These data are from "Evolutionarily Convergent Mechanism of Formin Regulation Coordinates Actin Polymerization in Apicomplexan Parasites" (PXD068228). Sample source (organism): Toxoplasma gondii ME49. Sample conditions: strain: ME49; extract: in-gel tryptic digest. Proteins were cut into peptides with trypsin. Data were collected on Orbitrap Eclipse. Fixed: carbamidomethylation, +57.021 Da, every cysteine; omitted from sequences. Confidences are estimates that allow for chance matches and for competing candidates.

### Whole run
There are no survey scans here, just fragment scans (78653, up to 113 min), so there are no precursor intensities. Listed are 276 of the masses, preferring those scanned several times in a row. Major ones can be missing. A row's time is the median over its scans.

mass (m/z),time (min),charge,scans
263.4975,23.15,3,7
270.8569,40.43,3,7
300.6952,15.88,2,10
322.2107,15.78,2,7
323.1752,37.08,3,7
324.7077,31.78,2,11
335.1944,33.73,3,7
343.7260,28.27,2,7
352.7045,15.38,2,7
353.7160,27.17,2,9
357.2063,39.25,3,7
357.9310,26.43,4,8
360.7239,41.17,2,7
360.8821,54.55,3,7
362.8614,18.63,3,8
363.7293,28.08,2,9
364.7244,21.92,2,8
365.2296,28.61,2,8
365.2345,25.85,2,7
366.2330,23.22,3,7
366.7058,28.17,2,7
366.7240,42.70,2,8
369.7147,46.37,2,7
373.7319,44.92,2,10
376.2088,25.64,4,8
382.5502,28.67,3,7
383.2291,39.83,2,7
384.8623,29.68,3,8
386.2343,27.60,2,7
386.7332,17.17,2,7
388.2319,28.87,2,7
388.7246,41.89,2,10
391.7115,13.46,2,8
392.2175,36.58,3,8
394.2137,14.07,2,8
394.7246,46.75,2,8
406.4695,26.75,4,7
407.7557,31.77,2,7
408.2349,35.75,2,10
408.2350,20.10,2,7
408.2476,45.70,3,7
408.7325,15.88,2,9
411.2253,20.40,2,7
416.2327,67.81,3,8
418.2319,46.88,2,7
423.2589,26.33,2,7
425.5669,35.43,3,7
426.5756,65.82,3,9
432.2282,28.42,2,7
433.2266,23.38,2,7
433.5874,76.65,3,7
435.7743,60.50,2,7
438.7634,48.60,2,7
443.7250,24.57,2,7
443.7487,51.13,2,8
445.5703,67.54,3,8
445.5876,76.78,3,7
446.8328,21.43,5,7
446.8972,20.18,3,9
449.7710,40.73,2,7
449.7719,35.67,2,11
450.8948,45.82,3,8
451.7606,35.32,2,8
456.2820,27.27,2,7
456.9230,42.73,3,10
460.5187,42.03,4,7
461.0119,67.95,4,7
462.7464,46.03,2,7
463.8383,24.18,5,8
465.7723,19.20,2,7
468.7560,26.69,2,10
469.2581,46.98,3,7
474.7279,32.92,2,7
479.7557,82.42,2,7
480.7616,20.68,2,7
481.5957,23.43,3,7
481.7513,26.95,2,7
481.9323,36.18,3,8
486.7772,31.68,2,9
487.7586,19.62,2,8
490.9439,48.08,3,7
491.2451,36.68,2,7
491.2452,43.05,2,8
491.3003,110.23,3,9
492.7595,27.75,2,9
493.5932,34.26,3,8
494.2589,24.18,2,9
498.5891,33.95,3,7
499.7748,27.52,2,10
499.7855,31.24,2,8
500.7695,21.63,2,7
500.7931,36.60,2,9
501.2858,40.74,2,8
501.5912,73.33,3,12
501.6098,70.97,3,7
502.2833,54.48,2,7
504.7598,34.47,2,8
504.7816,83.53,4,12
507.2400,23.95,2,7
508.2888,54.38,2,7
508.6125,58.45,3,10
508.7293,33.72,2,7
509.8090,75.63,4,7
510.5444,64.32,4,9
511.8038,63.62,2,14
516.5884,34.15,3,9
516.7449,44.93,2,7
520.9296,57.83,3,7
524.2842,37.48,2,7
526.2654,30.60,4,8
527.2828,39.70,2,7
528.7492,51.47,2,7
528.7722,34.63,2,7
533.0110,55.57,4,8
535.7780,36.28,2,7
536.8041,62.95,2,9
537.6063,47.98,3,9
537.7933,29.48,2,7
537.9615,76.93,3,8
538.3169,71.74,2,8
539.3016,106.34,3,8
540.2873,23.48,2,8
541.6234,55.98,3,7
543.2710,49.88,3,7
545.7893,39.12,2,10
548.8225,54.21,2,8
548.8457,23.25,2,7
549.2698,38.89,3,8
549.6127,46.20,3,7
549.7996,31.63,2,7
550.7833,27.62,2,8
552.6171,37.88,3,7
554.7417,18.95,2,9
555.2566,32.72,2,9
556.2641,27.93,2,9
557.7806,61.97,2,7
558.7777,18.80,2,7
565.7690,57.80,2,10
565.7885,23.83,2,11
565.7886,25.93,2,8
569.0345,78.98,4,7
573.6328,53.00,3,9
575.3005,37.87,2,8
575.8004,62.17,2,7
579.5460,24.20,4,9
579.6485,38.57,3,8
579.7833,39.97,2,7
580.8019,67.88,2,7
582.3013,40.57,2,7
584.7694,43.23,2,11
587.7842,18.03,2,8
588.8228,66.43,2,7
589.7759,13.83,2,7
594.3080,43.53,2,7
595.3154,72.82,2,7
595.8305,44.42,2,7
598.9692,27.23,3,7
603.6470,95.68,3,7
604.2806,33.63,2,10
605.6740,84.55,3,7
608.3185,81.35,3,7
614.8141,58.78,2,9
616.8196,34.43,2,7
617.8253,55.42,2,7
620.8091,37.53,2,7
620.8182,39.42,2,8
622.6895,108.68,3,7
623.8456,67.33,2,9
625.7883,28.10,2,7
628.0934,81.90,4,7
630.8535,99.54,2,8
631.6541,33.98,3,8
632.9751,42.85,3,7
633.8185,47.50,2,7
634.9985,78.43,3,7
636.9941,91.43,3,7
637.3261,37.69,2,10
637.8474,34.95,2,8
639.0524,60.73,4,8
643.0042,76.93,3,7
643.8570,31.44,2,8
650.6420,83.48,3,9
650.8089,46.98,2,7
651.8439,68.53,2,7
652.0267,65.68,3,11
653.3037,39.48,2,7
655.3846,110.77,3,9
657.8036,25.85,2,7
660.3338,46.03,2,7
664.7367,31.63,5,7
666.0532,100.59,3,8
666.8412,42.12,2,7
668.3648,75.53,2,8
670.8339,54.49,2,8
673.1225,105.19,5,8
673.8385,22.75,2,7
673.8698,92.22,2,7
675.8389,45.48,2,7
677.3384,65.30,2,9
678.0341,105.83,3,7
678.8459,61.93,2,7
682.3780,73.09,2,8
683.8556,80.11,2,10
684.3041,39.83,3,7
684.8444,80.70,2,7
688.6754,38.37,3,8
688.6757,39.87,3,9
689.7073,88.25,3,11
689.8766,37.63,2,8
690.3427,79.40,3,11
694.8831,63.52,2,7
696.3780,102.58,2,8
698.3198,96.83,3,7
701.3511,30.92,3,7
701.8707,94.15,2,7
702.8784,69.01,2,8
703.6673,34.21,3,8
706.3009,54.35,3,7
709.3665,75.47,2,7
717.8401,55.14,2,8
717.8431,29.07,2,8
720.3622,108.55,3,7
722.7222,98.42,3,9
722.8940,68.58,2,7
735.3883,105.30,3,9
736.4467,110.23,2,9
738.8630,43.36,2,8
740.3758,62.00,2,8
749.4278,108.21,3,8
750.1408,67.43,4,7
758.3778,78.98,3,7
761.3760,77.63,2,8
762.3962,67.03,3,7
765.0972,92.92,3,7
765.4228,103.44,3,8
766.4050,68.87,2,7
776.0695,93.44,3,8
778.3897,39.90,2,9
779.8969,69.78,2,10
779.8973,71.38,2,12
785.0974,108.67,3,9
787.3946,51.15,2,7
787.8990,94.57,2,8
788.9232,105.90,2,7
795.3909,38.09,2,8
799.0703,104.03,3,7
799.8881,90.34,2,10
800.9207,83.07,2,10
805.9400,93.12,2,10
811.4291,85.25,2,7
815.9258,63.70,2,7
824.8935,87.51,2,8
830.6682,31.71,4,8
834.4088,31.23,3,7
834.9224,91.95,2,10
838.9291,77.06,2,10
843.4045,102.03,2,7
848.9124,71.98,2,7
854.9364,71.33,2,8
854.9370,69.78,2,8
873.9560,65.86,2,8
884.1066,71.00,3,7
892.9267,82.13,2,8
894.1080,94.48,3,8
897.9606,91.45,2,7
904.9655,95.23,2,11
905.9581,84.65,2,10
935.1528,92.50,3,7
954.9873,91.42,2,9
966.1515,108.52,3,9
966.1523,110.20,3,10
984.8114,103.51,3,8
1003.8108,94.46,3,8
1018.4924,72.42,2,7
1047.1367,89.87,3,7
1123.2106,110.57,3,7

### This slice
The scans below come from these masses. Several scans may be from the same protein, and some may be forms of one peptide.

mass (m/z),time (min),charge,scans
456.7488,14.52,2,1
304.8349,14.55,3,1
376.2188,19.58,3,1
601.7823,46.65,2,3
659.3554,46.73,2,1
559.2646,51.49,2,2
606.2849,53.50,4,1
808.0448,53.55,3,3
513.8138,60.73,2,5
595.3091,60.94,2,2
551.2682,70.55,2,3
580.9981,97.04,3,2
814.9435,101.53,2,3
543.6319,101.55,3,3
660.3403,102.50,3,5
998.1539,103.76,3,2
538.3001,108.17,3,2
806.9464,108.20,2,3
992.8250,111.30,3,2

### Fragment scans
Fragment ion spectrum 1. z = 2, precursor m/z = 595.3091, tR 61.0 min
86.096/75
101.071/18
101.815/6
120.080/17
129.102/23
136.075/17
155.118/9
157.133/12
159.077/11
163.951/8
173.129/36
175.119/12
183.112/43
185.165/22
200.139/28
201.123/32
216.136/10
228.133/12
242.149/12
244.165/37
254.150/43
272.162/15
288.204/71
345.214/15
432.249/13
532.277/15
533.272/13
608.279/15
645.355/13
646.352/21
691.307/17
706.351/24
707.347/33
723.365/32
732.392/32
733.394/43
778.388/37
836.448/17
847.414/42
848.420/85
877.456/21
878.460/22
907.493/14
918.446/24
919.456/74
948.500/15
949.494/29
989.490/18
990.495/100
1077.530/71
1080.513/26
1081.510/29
Marked peaks: y1 +R 175.119 | y2 +L 288.204 | y4 +ED 532.277 | y5 +L 645.355 | y6 +S 732.392 | y7 +D 847.414 | y8 +A 918.446 | y9 +A 989.490 | b2 +LS 201.123 | b3 +A 272.162 | b2-H2O 183.112 | b3-H2O 254.150 | a2 173.129 | a3 244.165 | immonium L/I 86.096
Sequence: LSAADSLEDLR
Est. probability: 0.99
Not ruled out: none close

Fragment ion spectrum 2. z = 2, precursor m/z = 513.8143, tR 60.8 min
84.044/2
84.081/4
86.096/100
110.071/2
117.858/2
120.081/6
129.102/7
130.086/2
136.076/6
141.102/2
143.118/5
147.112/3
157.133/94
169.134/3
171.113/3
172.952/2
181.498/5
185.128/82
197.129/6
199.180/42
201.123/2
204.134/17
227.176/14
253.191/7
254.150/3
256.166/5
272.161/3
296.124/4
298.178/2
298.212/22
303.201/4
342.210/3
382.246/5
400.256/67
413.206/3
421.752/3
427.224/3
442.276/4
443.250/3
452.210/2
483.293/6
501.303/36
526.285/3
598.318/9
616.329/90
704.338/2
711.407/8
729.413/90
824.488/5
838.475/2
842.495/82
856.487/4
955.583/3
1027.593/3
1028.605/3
Marked peaks: y1 +K 147.112 | y2 +G 204.134 | y3 +V 303.201 | y4 +P 400.256 | y5 +T 501.303 | y6 +D 616.329 | y7 +I 729.413 | y8 +L 842.495 | y8²⁺ 421.752 | y9 +L 955.583 | b2 +AL 185.128 | b3 +L 298.212 | y1-H2O 129.102 | y1-NH3 130.086 | y4-H2O 382.246 | y5-H2O 483.293 | y6-H2O 598.318 | y7-H2O 711.407 | y8-H2O 824.488 | a2 157.133 | int. PV-CO 169.134 | int. PV 197.129 | int. LL-CO 199.180 | int. LL 227.176 | int. PVG 254.150 | int. TPV 298.178 | int. DTPV 413.206 | int. LIDT 443.250 | immonium K-NH3 84.081 | immonium L/I 86.096
Sequence: ALLIDTPVGK
Est. probability: 0.99
Not ruled out: none close

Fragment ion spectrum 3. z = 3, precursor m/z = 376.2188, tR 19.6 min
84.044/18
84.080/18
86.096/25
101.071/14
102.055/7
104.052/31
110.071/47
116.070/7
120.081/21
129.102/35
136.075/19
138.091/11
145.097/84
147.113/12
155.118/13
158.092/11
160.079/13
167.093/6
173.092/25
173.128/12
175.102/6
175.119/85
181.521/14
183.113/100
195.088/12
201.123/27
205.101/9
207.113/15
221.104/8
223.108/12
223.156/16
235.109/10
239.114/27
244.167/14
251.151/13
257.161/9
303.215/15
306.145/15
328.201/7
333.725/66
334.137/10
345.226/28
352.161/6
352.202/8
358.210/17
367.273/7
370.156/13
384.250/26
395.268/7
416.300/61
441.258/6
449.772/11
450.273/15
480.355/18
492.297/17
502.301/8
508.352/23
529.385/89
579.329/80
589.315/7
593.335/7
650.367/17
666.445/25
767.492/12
Marked peaks: y1 +R 175.119 | y2 +K 303.215 | y3 +L 416.300 | y4 +I 529.385 | y5 +H 666.445 | y5²⁺ 333.725 | y6 +T 767.492 | y6²⁺ 384.250 | y7²⁺ +M 449.772 | y1-NH3 158.092 | y7-NH3²⁺ 441.258 | a1 102.055 | a2 201.123 | int. THI 352.202 | int. MTH 370.156 | immonium E-H2O 84.044 | immonium K-NH3 84.080 | immonium L/I 86.096 | immonium M 104.052 | immonium H 110.071
Sequence: EVMTHILKR
Est. probability: 0.99
Not ruled out: none close

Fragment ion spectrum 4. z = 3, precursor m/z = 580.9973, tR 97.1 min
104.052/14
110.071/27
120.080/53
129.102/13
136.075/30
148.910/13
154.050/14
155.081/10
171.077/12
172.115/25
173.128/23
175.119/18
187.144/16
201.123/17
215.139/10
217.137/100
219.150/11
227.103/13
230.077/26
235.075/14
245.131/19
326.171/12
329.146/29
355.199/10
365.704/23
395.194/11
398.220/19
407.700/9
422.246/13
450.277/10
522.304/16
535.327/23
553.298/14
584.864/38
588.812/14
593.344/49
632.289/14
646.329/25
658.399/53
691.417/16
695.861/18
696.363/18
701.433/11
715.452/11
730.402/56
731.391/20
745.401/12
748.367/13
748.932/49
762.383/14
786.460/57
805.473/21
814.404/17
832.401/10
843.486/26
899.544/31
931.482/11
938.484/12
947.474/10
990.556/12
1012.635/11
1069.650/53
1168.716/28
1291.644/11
Marked peaks: y6 658.399 | y7 +Q 786.460 | y8 +I 899.544 | y8²⁺ 450.277 | y9 +L 1012.635 | y10 +G 1069.650 | y10²⁺ 535.327 | y11 +V 1168.716 | y11²⁺ 584.864 | y13²⁺ +NV 691.417 | y14²⁺ +D 748.932 | y15²⁺ +I 805.473 | b2 +MI 245.131 | y1-H2O 129.102 | a2 217.137 | int. DNV 329.146 | immonium M 104.052
Sequence: MIDNVVGLIQGALNRK
Est. probability: 0.99
Not ruled out: none close

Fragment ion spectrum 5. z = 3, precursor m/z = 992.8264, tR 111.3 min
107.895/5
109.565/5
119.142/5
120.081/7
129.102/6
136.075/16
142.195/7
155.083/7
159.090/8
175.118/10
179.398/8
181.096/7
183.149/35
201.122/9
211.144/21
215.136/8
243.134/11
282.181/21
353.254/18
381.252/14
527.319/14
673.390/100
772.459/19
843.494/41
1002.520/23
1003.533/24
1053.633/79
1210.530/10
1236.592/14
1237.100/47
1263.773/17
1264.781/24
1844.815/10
Marked peaks: y6 673.390 | y7 +V 772.459 | y8 +A 843.494 | y10 +PL 1053.633 | y10²⁺ 527.319 | y12 +PL 1263.773 | b11 1210.530 | y1-H2O 129.102 | int. GP 155.083 | int. PL-CO 183.149 | int. LS 201.122 | int. PL 211.144 | int. LE 243.134 | int. PLA 282.181 | int. PLAV 381.252 | immonium F 120.081 | immonium Y 136.075 | y12+i 1264.781
Sequence: SALEETDYGPFMQDEPLPLAVPTLSQK
Est. probability: 0.60
Not ruled out: something unlisted [0.40]

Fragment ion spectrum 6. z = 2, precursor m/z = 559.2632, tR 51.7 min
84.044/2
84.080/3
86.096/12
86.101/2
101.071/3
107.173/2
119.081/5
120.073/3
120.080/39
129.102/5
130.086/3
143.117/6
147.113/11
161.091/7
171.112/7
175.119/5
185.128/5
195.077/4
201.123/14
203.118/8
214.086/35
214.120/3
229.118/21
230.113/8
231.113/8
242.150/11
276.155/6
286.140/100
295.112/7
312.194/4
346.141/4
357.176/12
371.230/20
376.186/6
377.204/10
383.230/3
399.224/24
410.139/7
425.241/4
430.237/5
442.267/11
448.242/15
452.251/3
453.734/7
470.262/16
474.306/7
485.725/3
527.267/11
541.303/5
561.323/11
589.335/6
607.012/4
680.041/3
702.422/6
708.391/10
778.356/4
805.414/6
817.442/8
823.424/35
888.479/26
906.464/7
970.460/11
Marked peaks: y1 +K 147.113 | y2 +E 276.155 | y3 +T 377.204 | y4 +A 448.242 | y5 +I 561.323 | y6 +F 708.391 | y7 +D 823.424 | y8 +M[Oxidation] 970.460 | y8²⁺ 485.725 | b2 +FM[Oxidation] 295.112 | b3 +D 410.139 | y1-H2O 129.102 | y1-NH3 130.086 | y4-H2O 430.237 | y7-H2O 805.414 | y8-CH4SO 906.464 | y8-CH4SO²⁺ 453.734 | b2-CH4SO 231.113 | b3-CH4SO 346.141 | parent-CH4SO²⁺ 527.267 | int. DFI 376.186 | immonium E-H2O 84.044 | immonium K-NH3 84.080 | immonium L/I 86.096 | immonium F 120.080
Sequence: FM[Oxidation]DFIATEK
Est. probability: 0.99
Not ruled out: none close

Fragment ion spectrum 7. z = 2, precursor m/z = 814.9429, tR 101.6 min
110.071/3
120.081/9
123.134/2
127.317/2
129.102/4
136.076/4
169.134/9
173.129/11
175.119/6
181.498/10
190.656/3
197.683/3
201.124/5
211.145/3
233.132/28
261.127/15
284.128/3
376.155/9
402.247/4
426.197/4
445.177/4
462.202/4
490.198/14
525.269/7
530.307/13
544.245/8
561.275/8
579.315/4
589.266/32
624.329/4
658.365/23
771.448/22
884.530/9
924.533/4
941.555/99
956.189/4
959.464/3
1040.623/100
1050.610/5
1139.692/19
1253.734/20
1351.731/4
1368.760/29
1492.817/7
Marked peaks: y1 +R 175.119 | y3 +LN 402.247 | y5 +GA 530.307 | y6 +Q 658.365 | y7 +I 771.448 | y8 +L 884.530 | y9 +G 941.555 | y10 +V 1040.623 | y11 +V 1139.692 | y12 +N 1253.734 | y13 +D 1368.760 | b2 +M[Oxidation]I 261.127 | b3 +D 376.155 | b4 +N 490.198 | b5 +V 589.266 | y9-NH3 924.533 | y13-NH3 1351.731 | b4-CH4SO 426.197 | b5-CH4SO 525.269 | a2 233.132 | a4 462.202 | a5 561.275
Sequence: M[Oxidation]IDNVVGLIQGALNR
Est. probability: 0.99
Not ruled out: none close

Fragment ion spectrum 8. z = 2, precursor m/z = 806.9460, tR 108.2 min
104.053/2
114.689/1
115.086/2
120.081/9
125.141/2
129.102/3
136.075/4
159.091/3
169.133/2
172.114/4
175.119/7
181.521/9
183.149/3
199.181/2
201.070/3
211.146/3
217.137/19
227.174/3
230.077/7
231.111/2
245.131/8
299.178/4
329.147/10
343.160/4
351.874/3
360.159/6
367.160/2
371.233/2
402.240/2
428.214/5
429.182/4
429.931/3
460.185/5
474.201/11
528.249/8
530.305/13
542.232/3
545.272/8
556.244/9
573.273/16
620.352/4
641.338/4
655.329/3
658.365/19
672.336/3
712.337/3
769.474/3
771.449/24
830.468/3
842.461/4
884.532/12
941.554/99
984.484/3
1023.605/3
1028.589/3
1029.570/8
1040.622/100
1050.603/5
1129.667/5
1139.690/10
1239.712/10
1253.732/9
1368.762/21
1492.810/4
Compared with scan 7, this peptide measures about 15.99 Da lighter. The peaks in common include that scan's y6, y7, y8, y9, y10, y11, y12 and y13. Moved by the same mass: that scan's b2 to 245.131, b3 to 360.159, b4 to 474.201, b5 to 573.273.
Marked peaks: y1 +R 175.119 | y5 530.305 | y6 +Q 658.365 | y7 +I 771.449 | y8 +L 884.532 | y9 +G 941.554 | y10 +V 1040.622 | y11 +V 1139.690 | y12 +N 1253.732 | y13 +D 1368.762 | b2 +MI 245.131 | b3 +D 360.159 | b4 +N 474.201 | b5 +V 573.273 | b6 +V 672.336 | y6-NH3 641.338 | y10-NH3 1023.605 | b5-NH3 556.244 | b7-NH3 712.337 | a2 217.137 | a5 545.272 | int. LI-CO 199.181 | int. LI 227.174 | int. DN 230.077 | int. DNV 329.147 | int. IDN 343.160 | int. DNVV 428.214 | immonium M 104.053
Sequence: MIDNVVGLIQGALNR
Est. probability: 0.99
Not ruled out: none close

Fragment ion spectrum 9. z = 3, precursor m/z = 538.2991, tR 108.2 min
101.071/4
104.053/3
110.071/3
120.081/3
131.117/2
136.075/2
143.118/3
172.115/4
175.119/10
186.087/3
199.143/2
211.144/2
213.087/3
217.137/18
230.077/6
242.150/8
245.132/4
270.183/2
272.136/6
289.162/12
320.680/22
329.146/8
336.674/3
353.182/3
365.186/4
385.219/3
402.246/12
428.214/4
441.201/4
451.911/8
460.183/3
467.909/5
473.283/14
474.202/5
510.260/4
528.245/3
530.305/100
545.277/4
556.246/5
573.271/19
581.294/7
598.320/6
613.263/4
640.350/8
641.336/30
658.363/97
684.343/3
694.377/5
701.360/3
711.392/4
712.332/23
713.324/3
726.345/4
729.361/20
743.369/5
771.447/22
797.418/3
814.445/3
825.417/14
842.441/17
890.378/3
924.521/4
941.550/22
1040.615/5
Same neutral mass as scan 8, in a different charge state and at about the same time. Recurring here: that scan's b4, b5, y1, y5, y6, y7, y9 and y10.
Marked peaks: y1 +R 175.119 | y2 +N 289.162 | y3 +L 402.246 | y4 +A 473.283 | y5 +G 530.305 | y6 +Q 658.363 | y7 +I 771.447 | y9 +GL 941.550 | y10 +V 1040.615 | b2 +MI 245.132 | b4 +DN 474.202 | b5 +V 573.271 | b7 +VG 729.361 | b8 +L 842.441 | y2-NH3 272.136 | y3-NH3 385.219 | y6-NH3 641.336 | y9-NH3 924.521 | b5-NH3 556.246 | b7-NH3 712.332 | b8-NH3 825.417 | a2 217.137 | a5 545.277 | a7 701.360 | a8 814.445 | int. QG 186.087 | int. VV 199.143 | int. DN 230.077 | int. IQ 242.150 | int. VGL 270.183 | int. DNV 329.146 | int. DNVV 428.214 | immonium Q 101.071 | immonium M 104.053
Sequence: MIDNVVGLIQGALNR
Est. probability: 0.99
Not ruled out: none close

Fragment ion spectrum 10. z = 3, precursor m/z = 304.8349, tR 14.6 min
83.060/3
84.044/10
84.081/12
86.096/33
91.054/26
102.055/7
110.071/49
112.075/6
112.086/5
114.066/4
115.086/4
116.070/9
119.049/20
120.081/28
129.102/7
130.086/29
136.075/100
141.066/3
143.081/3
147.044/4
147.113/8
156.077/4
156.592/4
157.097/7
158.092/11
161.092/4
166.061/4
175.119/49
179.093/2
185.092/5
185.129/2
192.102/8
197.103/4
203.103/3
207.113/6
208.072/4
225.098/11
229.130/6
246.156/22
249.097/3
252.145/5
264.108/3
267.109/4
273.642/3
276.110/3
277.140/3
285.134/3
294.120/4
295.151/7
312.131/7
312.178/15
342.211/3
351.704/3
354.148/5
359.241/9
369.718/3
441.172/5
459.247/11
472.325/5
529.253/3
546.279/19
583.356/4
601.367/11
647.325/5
Marked peaks: y1 +R 175.119 | y2 +A 246.156 | y3 +L 359.241 | y4 +L 472.325 | y5 +E 601.367 | y6²⁺ +H 369.718 | b3 +SSH 312.131 | b4 +E 441.172 | y1-NH3 158.092 | y2-NH3 229.130 | y3-NH3 342.211 | y5-H2O 583.356 | b3-H2O 294.120 | immonium E-H2O 84.044 | immonium L/I 86.096 | immonium E 102.055 | immonium H 110.071 | immonium R-NH3 112.086
Sequence: SSHELLAR
Est. probability: 0.99
Not ruled out: none close

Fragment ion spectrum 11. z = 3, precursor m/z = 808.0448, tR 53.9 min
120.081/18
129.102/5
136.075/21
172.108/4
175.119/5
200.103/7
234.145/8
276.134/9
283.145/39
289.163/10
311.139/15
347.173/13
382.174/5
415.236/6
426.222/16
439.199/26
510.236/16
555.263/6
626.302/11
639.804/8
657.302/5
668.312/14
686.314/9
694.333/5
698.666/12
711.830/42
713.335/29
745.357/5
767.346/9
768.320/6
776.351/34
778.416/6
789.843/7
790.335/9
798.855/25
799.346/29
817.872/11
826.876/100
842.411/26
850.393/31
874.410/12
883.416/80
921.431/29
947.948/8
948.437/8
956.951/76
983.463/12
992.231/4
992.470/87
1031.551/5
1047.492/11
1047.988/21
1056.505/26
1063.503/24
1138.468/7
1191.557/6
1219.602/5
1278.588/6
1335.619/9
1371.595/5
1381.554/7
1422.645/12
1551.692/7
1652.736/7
Marked peaks: y1 +R 175.119 | y3 +GG 289.163 | y4 +H 426.222 | y5 +E 555.263 | y6 +A 626.302 | y7 +S 713.335 | y8 +H 850.393 | y9 +A 921.431 | y10 +A 992.470 | y11 +A 1063.503 | y12 +Q 1191.557 | y13 +S 1278.588 | y13²⁺ 639.804 | y14 +G 1335.619 | y14²⁺ 668.312 | y15 +S 1422.645 | y15²⁺ 711.830 | y16 +E 1551.692 | y16²⁺ 776.351 | y17 +T 1652.736 | y17²⁺ 826.876 | y18²⁺ +L 883.416 | y19²⁺ +F 956.951 | y21²⁺ +QA 1056.505 | b2 +YF 311.139 | b3 +Q 439.199 | b4 +A 510.236 | b5 +F 657.302 | y16-H2O²⁺ 767.346 | y17-H2O²⁺ 817.872 | y18-H2O²⁺ 874.410 | y19-H2O²⁺ 947.948 | y19-NH3²⁺ 948.437 | y21-H2O²⁺ 1047.492 | y21-NH3²⁺ 1047.988 | a2 283.145 | int. QA-CO 172.108 | int. QA 200.103 | int. FQ 276.134 | int. FQA 347.173 | immonium F 120.081 | immonium Y 136.075
Sequence: YFQAFLTESGSQAAAHSAEHGGR
Est. probability: 0.99
Not ruled out: none close

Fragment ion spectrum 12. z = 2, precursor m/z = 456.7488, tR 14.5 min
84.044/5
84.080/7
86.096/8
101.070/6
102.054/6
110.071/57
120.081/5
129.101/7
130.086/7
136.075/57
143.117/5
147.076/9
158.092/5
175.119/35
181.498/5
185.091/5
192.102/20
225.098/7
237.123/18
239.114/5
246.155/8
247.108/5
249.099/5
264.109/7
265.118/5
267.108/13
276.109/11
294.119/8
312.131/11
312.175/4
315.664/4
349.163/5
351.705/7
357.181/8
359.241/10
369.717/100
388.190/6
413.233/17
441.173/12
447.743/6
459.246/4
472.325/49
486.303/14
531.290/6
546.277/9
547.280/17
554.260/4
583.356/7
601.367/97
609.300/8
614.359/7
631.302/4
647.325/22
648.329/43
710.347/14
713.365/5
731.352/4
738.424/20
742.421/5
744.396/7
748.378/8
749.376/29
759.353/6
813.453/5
Same neutral mass as scan 10, at another charge and at about the same time. The peaks in common include that scan's b3, b4, y1, y2, y3, y4, y5 and y6²⁺.
Marked peaks: y1 +R 175.119 | y2 +A 246.155 | y3 +L 359.241 | y4 +L 472.325 | y5 +E 601.367 | y6 +H 738.424 | y6²⁺ 369.717 | y7²⁺ +S 413.233 | b3 +SSH 312.131 | b4 +E 441.173 | b5 +L 554.260 | y1-NH3 158.092 | y5-H2O 583.356 | b3-H2O 294.119 | a2 147.076 | parent-H2O²⁺ 447.743 | int. SH 225.098 | int. HE-CO 239.114 | int. HE-H2O 249.099 | int. HE 267.108 | immonium E-H2O 84.044 | immonium L/I 86.096 | immonium E 102.054 | immonium H 110.071
Sequence: SSHELLAR
Est. probability: 0.99
Not ruled out: none close
Probable co-eluting peptide: YTTSFHR (2+, m/z 456.22): b2 265.118 | y3 459.246 | y4 546.277 | y5 647.325 | y6 748.378

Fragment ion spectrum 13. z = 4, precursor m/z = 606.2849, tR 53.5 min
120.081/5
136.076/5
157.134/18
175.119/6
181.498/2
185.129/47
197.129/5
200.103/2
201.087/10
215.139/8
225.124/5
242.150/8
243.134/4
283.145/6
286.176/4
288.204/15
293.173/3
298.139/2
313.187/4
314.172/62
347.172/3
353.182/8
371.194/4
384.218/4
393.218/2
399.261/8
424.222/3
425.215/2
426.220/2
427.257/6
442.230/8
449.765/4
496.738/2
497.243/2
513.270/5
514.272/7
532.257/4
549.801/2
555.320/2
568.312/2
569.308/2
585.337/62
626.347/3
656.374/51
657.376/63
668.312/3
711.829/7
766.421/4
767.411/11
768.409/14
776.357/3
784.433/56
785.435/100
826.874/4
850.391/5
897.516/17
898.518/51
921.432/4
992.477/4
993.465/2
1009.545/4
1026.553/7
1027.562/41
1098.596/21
Same neutral mass as scan 11, at another charge and at about the same time. Shared peaks include that scan's y4, y8, y9, y10, y14²⁺, y15²⁺, y16²⁺ and y17²⁺.
Marked peaks: y1 +R 175.119 | y4 +HGG 426.220 | y8 850.391 | y9 +A 921.432 | y10 +A 992.477 | y10²⁺ 496.738 | y11²⁺ +A 532.257 | y14²⁺ +GSQ 668.312 | y15²⁺ +S 711.829 | y16²⁺ +E 776.357 | y17²⁺ +T 826.874 | a2 283.145 | immonium F 120.081 | immonium Y 136.076 | y10²⁺+i 497.243
Sequence: YFQAFLTESGSQAAAHSAEHGGR
Est. probability: 0.90
Not ruled out: none close

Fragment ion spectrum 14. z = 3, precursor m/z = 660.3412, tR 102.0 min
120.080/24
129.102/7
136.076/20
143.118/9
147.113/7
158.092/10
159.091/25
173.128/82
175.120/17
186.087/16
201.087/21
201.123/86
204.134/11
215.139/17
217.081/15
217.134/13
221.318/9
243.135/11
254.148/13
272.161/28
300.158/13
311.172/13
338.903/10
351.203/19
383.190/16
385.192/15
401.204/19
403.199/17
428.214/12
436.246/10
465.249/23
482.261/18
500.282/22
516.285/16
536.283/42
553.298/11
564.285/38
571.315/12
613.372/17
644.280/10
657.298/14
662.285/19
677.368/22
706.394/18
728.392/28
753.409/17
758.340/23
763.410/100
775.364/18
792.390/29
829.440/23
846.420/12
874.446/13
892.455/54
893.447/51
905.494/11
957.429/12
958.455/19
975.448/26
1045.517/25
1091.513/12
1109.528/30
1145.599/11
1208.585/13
Marked peaks: y1 +R 175.120 | y4 +ELM[Oxidation] 564.285 | y5 +I 677.368 | y6 +D 792.390 | y7 +T 893.447 | y9 +SE 1109.528 | y10 +V 1208.585 | b2 +SL 201.123 | b3 +A 272.161 | b4 +E 401.204 | b6 +VA 571.315 | y1-NH3 158.092 | y4-CH4SO 500.282 | y5-CH4SO 613.372 | y6-CH4SO 728.392 | y6-NH3 775.364 | y7-CH4SO 829.440 | y9-CH4SO 1045.517 | y9-H2O 1091.513 | b3-H2O 254.148 | b4-H2O 383.190 | b5-H2O 482.261 | b6-H2O 553.298 | b8-H2O 753.409 | a2 173.128 | int. AEV 300.158
Sequence: SLAEVASIVSETDIELM[Oxidation]R
Est. probability: 0.99
Not ruled out: none close

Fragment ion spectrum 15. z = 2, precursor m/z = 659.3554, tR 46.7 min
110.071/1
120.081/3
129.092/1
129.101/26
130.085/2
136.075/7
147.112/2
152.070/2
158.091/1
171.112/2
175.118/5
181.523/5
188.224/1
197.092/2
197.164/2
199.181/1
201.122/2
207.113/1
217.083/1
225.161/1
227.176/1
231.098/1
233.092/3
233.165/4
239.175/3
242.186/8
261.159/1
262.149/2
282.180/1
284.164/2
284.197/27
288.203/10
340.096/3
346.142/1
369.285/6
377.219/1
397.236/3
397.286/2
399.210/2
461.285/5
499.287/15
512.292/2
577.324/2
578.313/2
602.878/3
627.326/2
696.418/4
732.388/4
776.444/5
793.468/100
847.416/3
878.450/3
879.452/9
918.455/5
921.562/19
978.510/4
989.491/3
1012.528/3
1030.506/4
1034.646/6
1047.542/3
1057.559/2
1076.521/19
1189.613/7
Against scan 1, this peptide measures about 128.09 Da heavier. The peaks in common include scan 1's y1, y2, y6, y7, y8 and y9.
Marked peaks: y1 +R 175.118 | y2 +L 288.203 | y6 732.388 | y7 +D 847.416 | y8 +A 918.455 | y9 +A 989.491 | y10 +S 1076.521 | y11 +L 1189.613 | b2 +KL 242.186 | b10 1030.506 | y1-NH3 158.091 | b2-NH3 225.161
Sequence: KLSAADSLEDLR
Est. probability: 0.99
Not ruled out: none close
Probable co-eluting peptide: LGLLKPALIHSR (2+, m/z 659.42): b2 171.112 | y2 262.149 | b3 284.197 | y3 399.210 | y4 512.292 | y6 696.418 | y7 793.468 | y8 921.562 | y9 1034.646

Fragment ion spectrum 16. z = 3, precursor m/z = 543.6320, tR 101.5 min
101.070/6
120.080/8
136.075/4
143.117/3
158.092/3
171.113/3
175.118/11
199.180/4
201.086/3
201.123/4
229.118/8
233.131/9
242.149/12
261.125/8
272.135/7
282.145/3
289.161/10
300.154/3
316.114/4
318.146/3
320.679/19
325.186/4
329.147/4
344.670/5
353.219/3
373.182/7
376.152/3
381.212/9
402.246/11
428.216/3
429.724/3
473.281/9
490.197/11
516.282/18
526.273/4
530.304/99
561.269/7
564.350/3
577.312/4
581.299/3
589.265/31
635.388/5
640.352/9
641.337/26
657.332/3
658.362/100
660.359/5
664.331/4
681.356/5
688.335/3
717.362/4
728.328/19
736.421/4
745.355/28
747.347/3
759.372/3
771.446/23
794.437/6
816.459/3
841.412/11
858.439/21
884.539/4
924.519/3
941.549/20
Same neutral mass as scan 7, at another charge and at about the same time. Shared peaks include scan 7's b5, y1, y3, y5, y6, y7, y8 and y9.
Marked peaks: y1 +R 175.118 | y2 +N 289.161 | y3 +L 402.246 | y4 +A 473.281 | y5 +G 530.304 | y6 +Q 658.362 | y7 +I 771.446 | y8 +L 884.539 | y9 +G 941.549 | b2 +M[Oxidation]I 261.125 | b3 +D 376.152 | b4 +N 490.197 | b5 +V 589.265 | b6 +V 688.335 | b7 +G 745.355 | b8 +L 858.439 | y1-NH3 158.092 | y2-NH3 272.135 | y6-NH3 641.337 | y9-NH3 924.519 | b7-CH4SO 681.356 | b7-NH3 728.328 | b8-CH4SO 794.437 | b8-NH3 841.412 | a2 233.131 | a5 561.269 | a7 717.362 | int. GL-CO 143.117 | int. GL 171.113 | int. ID-CO 201.123 | int. ID 229.118 | int. IQ 242.149 | int. DNV 329.147 | int. DNVV 428.216 | immonium Q 101.070
Sequence: M[Oxidation]IDNVVGLIQGALNR
Est. probability: 0.99
Not ruled out: none close

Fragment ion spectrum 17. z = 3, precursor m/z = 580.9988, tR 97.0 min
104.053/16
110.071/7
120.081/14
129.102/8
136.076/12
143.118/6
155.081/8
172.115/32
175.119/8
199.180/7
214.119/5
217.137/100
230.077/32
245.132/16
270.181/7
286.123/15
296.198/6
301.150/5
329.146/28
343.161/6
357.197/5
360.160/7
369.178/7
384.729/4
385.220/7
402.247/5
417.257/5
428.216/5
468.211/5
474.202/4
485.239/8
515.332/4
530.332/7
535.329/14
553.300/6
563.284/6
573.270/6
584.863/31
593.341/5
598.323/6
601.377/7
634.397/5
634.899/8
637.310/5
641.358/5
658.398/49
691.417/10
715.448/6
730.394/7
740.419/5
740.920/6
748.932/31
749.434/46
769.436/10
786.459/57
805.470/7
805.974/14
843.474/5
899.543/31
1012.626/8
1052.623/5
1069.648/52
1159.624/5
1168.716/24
The same precursor as scan 4 and at about the same time. Recurring here: scan 4's y9, y10, y10²⁺, y11, y11²⁺, y13²⁺, y14²⁺ and y15²⁺.
Marked peaks: y3 +NRK 417.257 | y5 +AL 601.377 | y6 +G 658.398 | y7 +Q 786.459 | y8 +I 899.543 | y9 +L 1012.626 | y10 +G 1069.648 | y10²⁺ 535.329 | y11 +V 1168.716 | y11²⁺ 584.863 | y12²⁺ +V 634.397 | y13²⁺ +N 691.417 | y14²⁺ +D 748.932 | y15²⁺ +I 805.470 | b2 +MI 245.132 | b3 +D 360.160 | b4 +N 474.202 | b5 +V 573.270 | y1-H2O 129.102 | y7-NH3 769.436 | y7-NH3²⁺ 385.220 | y10-NH3 1052.623 | y14-NH3²⁺ 740.419 | a2 217.137 | int. NV 214.119 | int. DN 230.077 | int. VGL 270.181 | int. DNV 329.146 | int. IDN 343.161 | int. DNVV 428.216 | immonium M 104.053 | y14-NH3²⁺+i 740.920 | y14²⁺+i 749.434 | y15²⁺+i 805.974
Sequence: MIDNVVGLIQGALNRK
Est. probability: 0.99
Not ruled out: none close

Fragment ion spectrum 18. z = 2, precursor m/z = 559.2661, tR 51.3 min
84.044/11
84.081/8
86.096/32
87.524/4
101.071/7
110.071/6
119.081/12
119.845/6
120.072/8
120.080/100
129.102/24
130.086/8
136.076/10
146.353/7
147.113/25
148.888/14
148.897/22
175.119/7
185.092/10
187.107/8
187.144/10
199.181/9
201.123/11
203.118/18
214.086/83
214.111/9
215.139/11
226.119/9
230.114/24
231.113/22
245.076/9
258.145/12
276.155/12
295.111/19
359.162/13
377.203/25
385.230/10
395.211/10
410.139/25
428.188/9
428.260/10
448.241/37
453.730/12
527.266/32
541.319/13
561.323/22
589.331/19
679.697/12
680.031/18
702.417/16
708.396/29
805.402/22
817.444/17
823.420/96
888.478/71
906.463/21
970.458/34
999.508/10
The same precursor as scan 6 and at about the same time. Shared peaks include scan 6's y1, y2, y3, y4, y5, y6, y7 and y8.
Marked peaks: y1 +K 147.113 | y2 +E 276.155 | y3 +T 377.203 | y4 +A 448.241 | y5 +I 561.323 | y6 +F 708.396 | y7 +D 823.420 | y8 +M[Oxidation] 970.458 | b2 +FM[Oxidation] 295.111 | b3 +D 410.139 | y1-H2O 129.102 | y1-NH3 130.086 | y2-H2O 258.145 | y7-H2O 805.402 | y8-CH4SO 906.463 | b2-CH4SO 231.113 | parent-CH4SO²⁺ 527.266 | immonium E-H2O 84.044 | immonium K-NH3 84.081 | immonium L/I 86.096 | immonium F 120.080
Sequence: FM[Oxidation]DFIATEK
Est. probability: 0.99
Not ruled out: none close

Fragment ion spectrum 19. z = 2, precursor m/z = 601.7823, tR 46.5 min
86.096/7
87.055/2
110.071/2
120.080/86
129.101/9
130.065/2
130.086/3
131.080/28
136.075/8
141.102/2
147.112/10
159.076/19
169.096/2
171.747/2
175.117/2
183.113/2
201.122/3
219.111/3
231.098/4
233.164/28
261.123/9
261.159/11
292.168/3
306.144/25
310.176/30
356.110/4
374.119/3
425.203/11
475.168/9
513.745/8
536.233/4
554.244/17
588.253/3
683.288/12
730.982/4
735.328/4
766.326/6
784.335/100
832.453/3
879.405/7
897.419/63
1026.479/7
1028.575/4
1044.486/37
Marked peaks: y1 +K 147.112 | y2 +Y 310.176 | y3 +D 425.203 | y4 +E 554.244 | y5 +E 683.288 | y6 +T 784.335 | y7 +L 897.419 | y8 +F 1044.486 | b2 +SA 159.076 | b3 +F 306.144 | y1-H2O 129.101 | y1-NH3 130.086 | y2-H2O 292.168 | y4-H2O 536.233 | y6-H2O 766.326 | y7-H2O 879.405 | y8-H2O 1026.479 | y8-H2O²⁺ 513.745 | a2 131.080 | int. AF 219.111 | int. TE 231.098 | int. FL-CO 233.164 | int. FL 261.159 | int. EED-H2O 356.110 | int. EED 374.119 | int. TEED 475.168 | immonium L/I 86.096 | immonium F 120.080 | immonium Y 136.075
Sequence: SAFLTEEDYK
Est. probability: 0.99
Not ruled out: none close

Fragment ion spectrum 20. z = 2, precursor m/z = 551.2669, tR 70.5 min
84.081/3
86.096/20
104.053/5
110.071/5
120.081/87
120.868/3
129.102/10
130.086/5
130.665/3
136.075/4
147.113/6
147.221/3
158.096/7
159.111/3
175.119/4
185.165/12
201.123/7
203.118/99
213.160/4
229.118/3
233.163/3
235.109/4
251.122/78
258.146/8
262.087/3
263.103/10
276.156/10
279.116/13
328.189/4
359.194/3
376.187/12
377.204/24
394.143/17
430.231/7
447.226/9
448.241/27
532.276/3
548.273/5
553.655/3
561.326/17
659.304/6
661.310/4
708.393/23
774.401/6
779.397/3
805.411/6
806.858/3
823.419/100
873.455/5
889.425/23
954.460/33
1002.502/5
Against scan 6, this peptide measures about 15.99 Da lighter. The peaks in common include scan 6's y1, y2, y3, y4, y5, y6 and y7. Shifted by that mass: scan 6's b2 to 279.116, b3 to 394.143, y8 to 954.460.
Marked peaks: y1 +K 147.113 | y2 +E 276.156 | y3 +T 377.204 | y4 +A 448.241 | y5 +I 561.326 | y6 +F 708.393 | y7 +D 823.419 | y8 +M 954.460 | b2 +FM 279.116 | b3 +D 394.143 | y1-H2O 129.102 | y1-NH3 130.086 | y2-H2O 258.146 | y3-H2O 359.194 | y4-H2O 430.231 | y7-H2O 805.411 | a2 251.122 | int. DF-CO 235.109 | int. DF 263.103 | int. DFI 376.187 | int. DFIA 447.226 | immonium K-NH3 84.081 | immonium L/I 86.096 | immonium M 104.053 | immonium F 120.081
Sequence: FMDFIATEK
Est. probability: 0.99
Not ruled out: none close

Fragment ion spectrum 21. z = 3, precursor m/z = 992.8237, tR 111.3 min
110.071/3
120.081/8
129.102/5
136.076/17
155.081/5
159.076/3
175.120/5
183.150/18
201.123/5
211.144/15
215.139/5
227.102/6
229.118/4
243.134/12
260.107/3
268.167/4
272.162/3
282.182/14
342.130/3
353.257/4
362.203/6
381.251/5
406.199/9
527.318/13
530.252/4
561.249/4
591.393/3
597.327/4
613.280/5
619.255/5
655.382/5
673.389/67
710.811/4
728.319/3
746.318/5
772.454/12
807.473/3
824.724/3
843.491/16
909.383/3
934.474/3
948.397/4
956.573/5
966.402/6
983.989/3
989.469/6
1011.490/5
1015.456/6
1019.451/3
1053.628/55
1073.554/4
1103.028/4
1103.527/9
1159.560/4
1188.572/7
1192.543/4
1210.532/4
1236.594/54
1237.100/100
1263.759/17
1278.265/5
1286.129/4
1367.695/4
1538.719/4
Marked peaks: y3 +SQK 362.203 | y6 +PTL 673.389 | y7 +V 772.454 | y8 +A 843.491 | y9 +L 956.573 | y10 +P 1053.628 | y10²⁺ 527.318 | y12 +PL 1263.759 | b2 +SA 159.076 | b3 +L 272.162 | b7 746.318 | b8 +Y 909.383 | b9 +G 966.402 | b11 +PF 1210.532 | y1-H2O 129.102 | y6-H2O 655.382 | b6-H2O 613.280 | b9-H2O 948.397 | int. GP 155.081 | int. PL-CO 183.150 | int. LS 201.123 | int. PL 211.144 | int. TL 215.139 | int. EP 227.102 | int. LE 243.134 | int. MQ 260.107 | int. AVP 268.167 | int. PLA 282.182 | int. DEP 342.130 | int. PLAV 381.251 | int. PFMQD 619.255 | immonium F 120.081 | immonium Y 136.076
Sequence: SALEETDYGPFMQDEPLPLAVPTLSQK
Est. probability: 0.99
Not ruled out: none close

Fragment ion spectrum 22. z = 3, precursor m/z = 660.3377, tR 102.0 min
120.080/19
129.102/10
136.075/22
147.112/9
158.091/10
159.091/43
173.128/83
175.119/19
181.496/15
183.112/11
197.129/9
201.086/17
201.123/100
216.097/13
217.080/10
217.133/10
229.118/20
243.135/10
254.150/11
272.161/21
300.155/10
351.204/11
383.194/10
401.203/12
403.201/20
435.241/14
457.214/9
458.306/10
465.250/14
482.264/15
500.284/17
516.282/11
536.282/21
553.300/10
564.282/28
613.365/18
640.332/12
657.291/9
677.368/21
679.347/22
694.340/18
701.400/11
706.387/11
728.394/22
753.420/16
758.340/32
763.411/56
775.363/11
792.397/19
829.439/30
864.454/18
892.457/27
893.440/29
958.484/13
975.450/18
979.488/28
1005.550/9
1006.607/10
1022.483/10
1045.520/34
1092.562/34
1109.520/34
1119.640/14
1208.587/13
Same precursor as scan 14 and at about the same time. The peaks in common include scan 14's b4, y1, y4, y5, y6, y7, y9 and y10.
Marked peaks: y1 +R 175.119 | y3 +LM[Oxidation] 435.241 | y4 +E 564.282 | y5 +I 677.368 | y6 +D 792.397 | y7 +T 893.440 | y8 +E 1022.483 | y9 +S 1109.520 | y10 +V 1208.587 | b2 +SL 201.123 | b3 +A 272.161 | b4 +E 401.203 | y1-NH3 158.091 | y4-CH4SO 500.284 | y5-CH4SO 613.365 | y6-CH4SO 728.394 | y6-NH3 775.363 | y7-CH4SO 829.439 | y8-CH4SO 958.484 | y9-CH4SO 1045.520 | b2-H2O 183.112 | b3-H2O 254.150 | b4-H2O 383.194 | b5-H2O 482.264 | b6-H2O 553.300 | b7-H2O 640.332 | b8-H2O 753.420 | a2 173.128 | int. AEV 300.155
Sequence: SLAEVASIVSETDIELM[Oxidation]R
Est. probability: 0.99
Not ruled out: none close

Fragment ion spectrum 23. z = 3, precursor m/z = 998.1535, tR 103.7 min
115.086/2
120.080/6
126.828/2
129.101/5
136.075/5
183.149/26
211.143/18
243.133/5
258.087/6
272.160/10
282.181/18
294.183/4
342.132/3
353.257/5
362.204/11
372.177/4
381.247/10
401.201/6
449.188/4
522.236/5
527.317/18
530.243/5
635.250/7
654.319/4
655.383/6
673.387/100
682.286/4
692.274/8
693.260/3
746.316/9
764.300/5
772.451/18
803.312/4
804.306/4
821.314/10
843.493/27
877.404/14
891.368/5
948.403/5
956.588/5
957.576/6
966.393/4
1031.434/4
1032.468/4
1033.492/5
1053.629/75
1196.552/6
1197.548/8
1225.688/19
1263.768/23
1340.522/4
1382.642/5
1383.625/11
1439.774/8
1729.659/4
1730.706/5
Relative to scan 21, this peptide measures about 15.99 Da heavier. Shared peaks include that scan's y3, y6, y7, y8, y9, y10, y10²⁺ and y12.
Marked peaks: y3 +SQK 362.204 | y6 +PTL 673.387 | y7 +V 772.451 | y8 +A 843.493 | y9 +L 956.588 | y10 +P 1053.629 | y10²⁺ 527.317 | y12 +PL 1263.768 | b3 +SAL 272.160 | b4 +E 401.201 | b5 +E 530.243 | b7 +TD 746.316 | b9 +YG 966.393 | b15 1729.659 | y1-H2O 129.101 | y6-H2O 655.383 | b8-H2O 891.368 | b9-H2O 948.403 | int. PL-CO 183.149 | int. PL 211.143 | int. LE 243.133 | int. PLA 282.181 | int. LEE 372.177 | int. PLAV 381.247 | int. GPFM[Oxidation] 449.188 | int. PFM[Oxidation]QD 635.250 | immonium F 120.080 | immonium Y 136.075
Sequence: SALEETDYGPFM[Oxidation]QDEPLPLAVPTLSQK
Est. probability: 0.90
Not ruled out: none close

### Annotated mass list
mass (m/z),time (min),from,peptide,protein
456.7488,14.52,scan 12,SSHELLAR,"Vacuolar ATP synthase subunit d, putative (A0A125YPI1)"
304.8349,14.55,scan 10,SSHELLAR,"Vacuolar ATP synthase subunit d, putative (A0A125YPI1)"
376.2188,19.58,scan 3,EVMTHILKR,"Vacuolar ATP synthase subunit d, putative (A0A125YPI1)"
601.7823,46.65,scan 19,SAFLTEEDYK,"Vacuolar ATP synthase subunit d, putative (A0A125YPI1)"
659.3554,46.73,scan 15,KLSAADSLEDLR,"Vacuolar ATP synthase subunit d, putative (A0A125YPI1)"
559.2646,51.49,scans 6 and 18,FM[Oxidation]DFIATEK,"Vacuolar ATP synthase subunit d, putative (A0A125YPI1)"
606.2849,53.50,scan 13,YFQAFLTESGSQAAAHSAEHGGR,"Vacuolar ATP synthase subunit d, putative (A0A125YPI1)"
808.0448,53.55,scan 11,YFQAFLTESGSQAAAHSAEHGGR,"Vacuolar ATP synthase subunit d, putative (A0A125YPI1)"
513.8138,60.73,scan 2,ALLIDTPVGK,"Vacuolar ATP synthase subunit d, putative (A0A125YPI1)"
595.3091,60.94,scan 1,LSAADSLEDLR,"Vacuolar ATP synthase subunit d, putative (A0A125YPI1)"
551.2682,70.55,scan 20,FMDFIATEK,"Vacuolar ATP synthase subunit d, putative (A0A125YPI1)"
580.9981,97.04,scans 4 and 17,MIDNVVGLIQGALNRK,"Vacuolar ATP synthase subunit d, putative (A0A125YPI1)"
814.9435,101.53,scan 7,M[Oxidation]IDNVVGLIQGALNR,"Vacuolar ATP synthase subunit d, putative (A0A125YPI1)"
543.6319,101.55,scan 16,M[Oxidation]IDNVVGLIQGALNR,"Vacuolar ATP synthase subunit d, putative (A0A125YPI1)"
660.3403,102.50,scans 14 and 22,SLAEVASIVSETDIELM[Oxidation]R,"Vacuolar ATP synthase subunit d, putative (A0A125YPI1)"
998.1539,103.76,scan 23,SALEETDYGPFM[Oxidation]QDEPLPLAVPTLSQK,"Vacuolar ATP synthase subunit d, putative (A0A125YPI1)"
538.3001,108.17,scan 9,MIDNVVGLIQGALNR,"Vacuolar ATP synthase subunit d, putative (A0A125YPI1)"
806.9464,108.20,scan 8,MIDNVVGLIQGALNR,"Vacuolar ATP synthase subunit d, putative (A0A125YPI1)"
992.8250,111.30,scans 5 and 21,SALEETDYGPFMQDEPLPLAVPTLSQK,"Vacuolar ATP synthase subunit d, putative (A0A125YPI1)"

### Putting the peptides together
- Scans 1, 2, 3, 4, 6, 7, 8, 9, 10, 11, 12, 13, 14, 15, 16, 17, 18, 19, 20, 21, 22 and 23: 12 peptides of Vacuolar ATP synthase subunit d, putative (TGME49_259010, A0A125YPI1). These scans cover residues 22-70, 93-125, 153-203 and 227-235 of its 396 residues. Scan 5 may belong here too.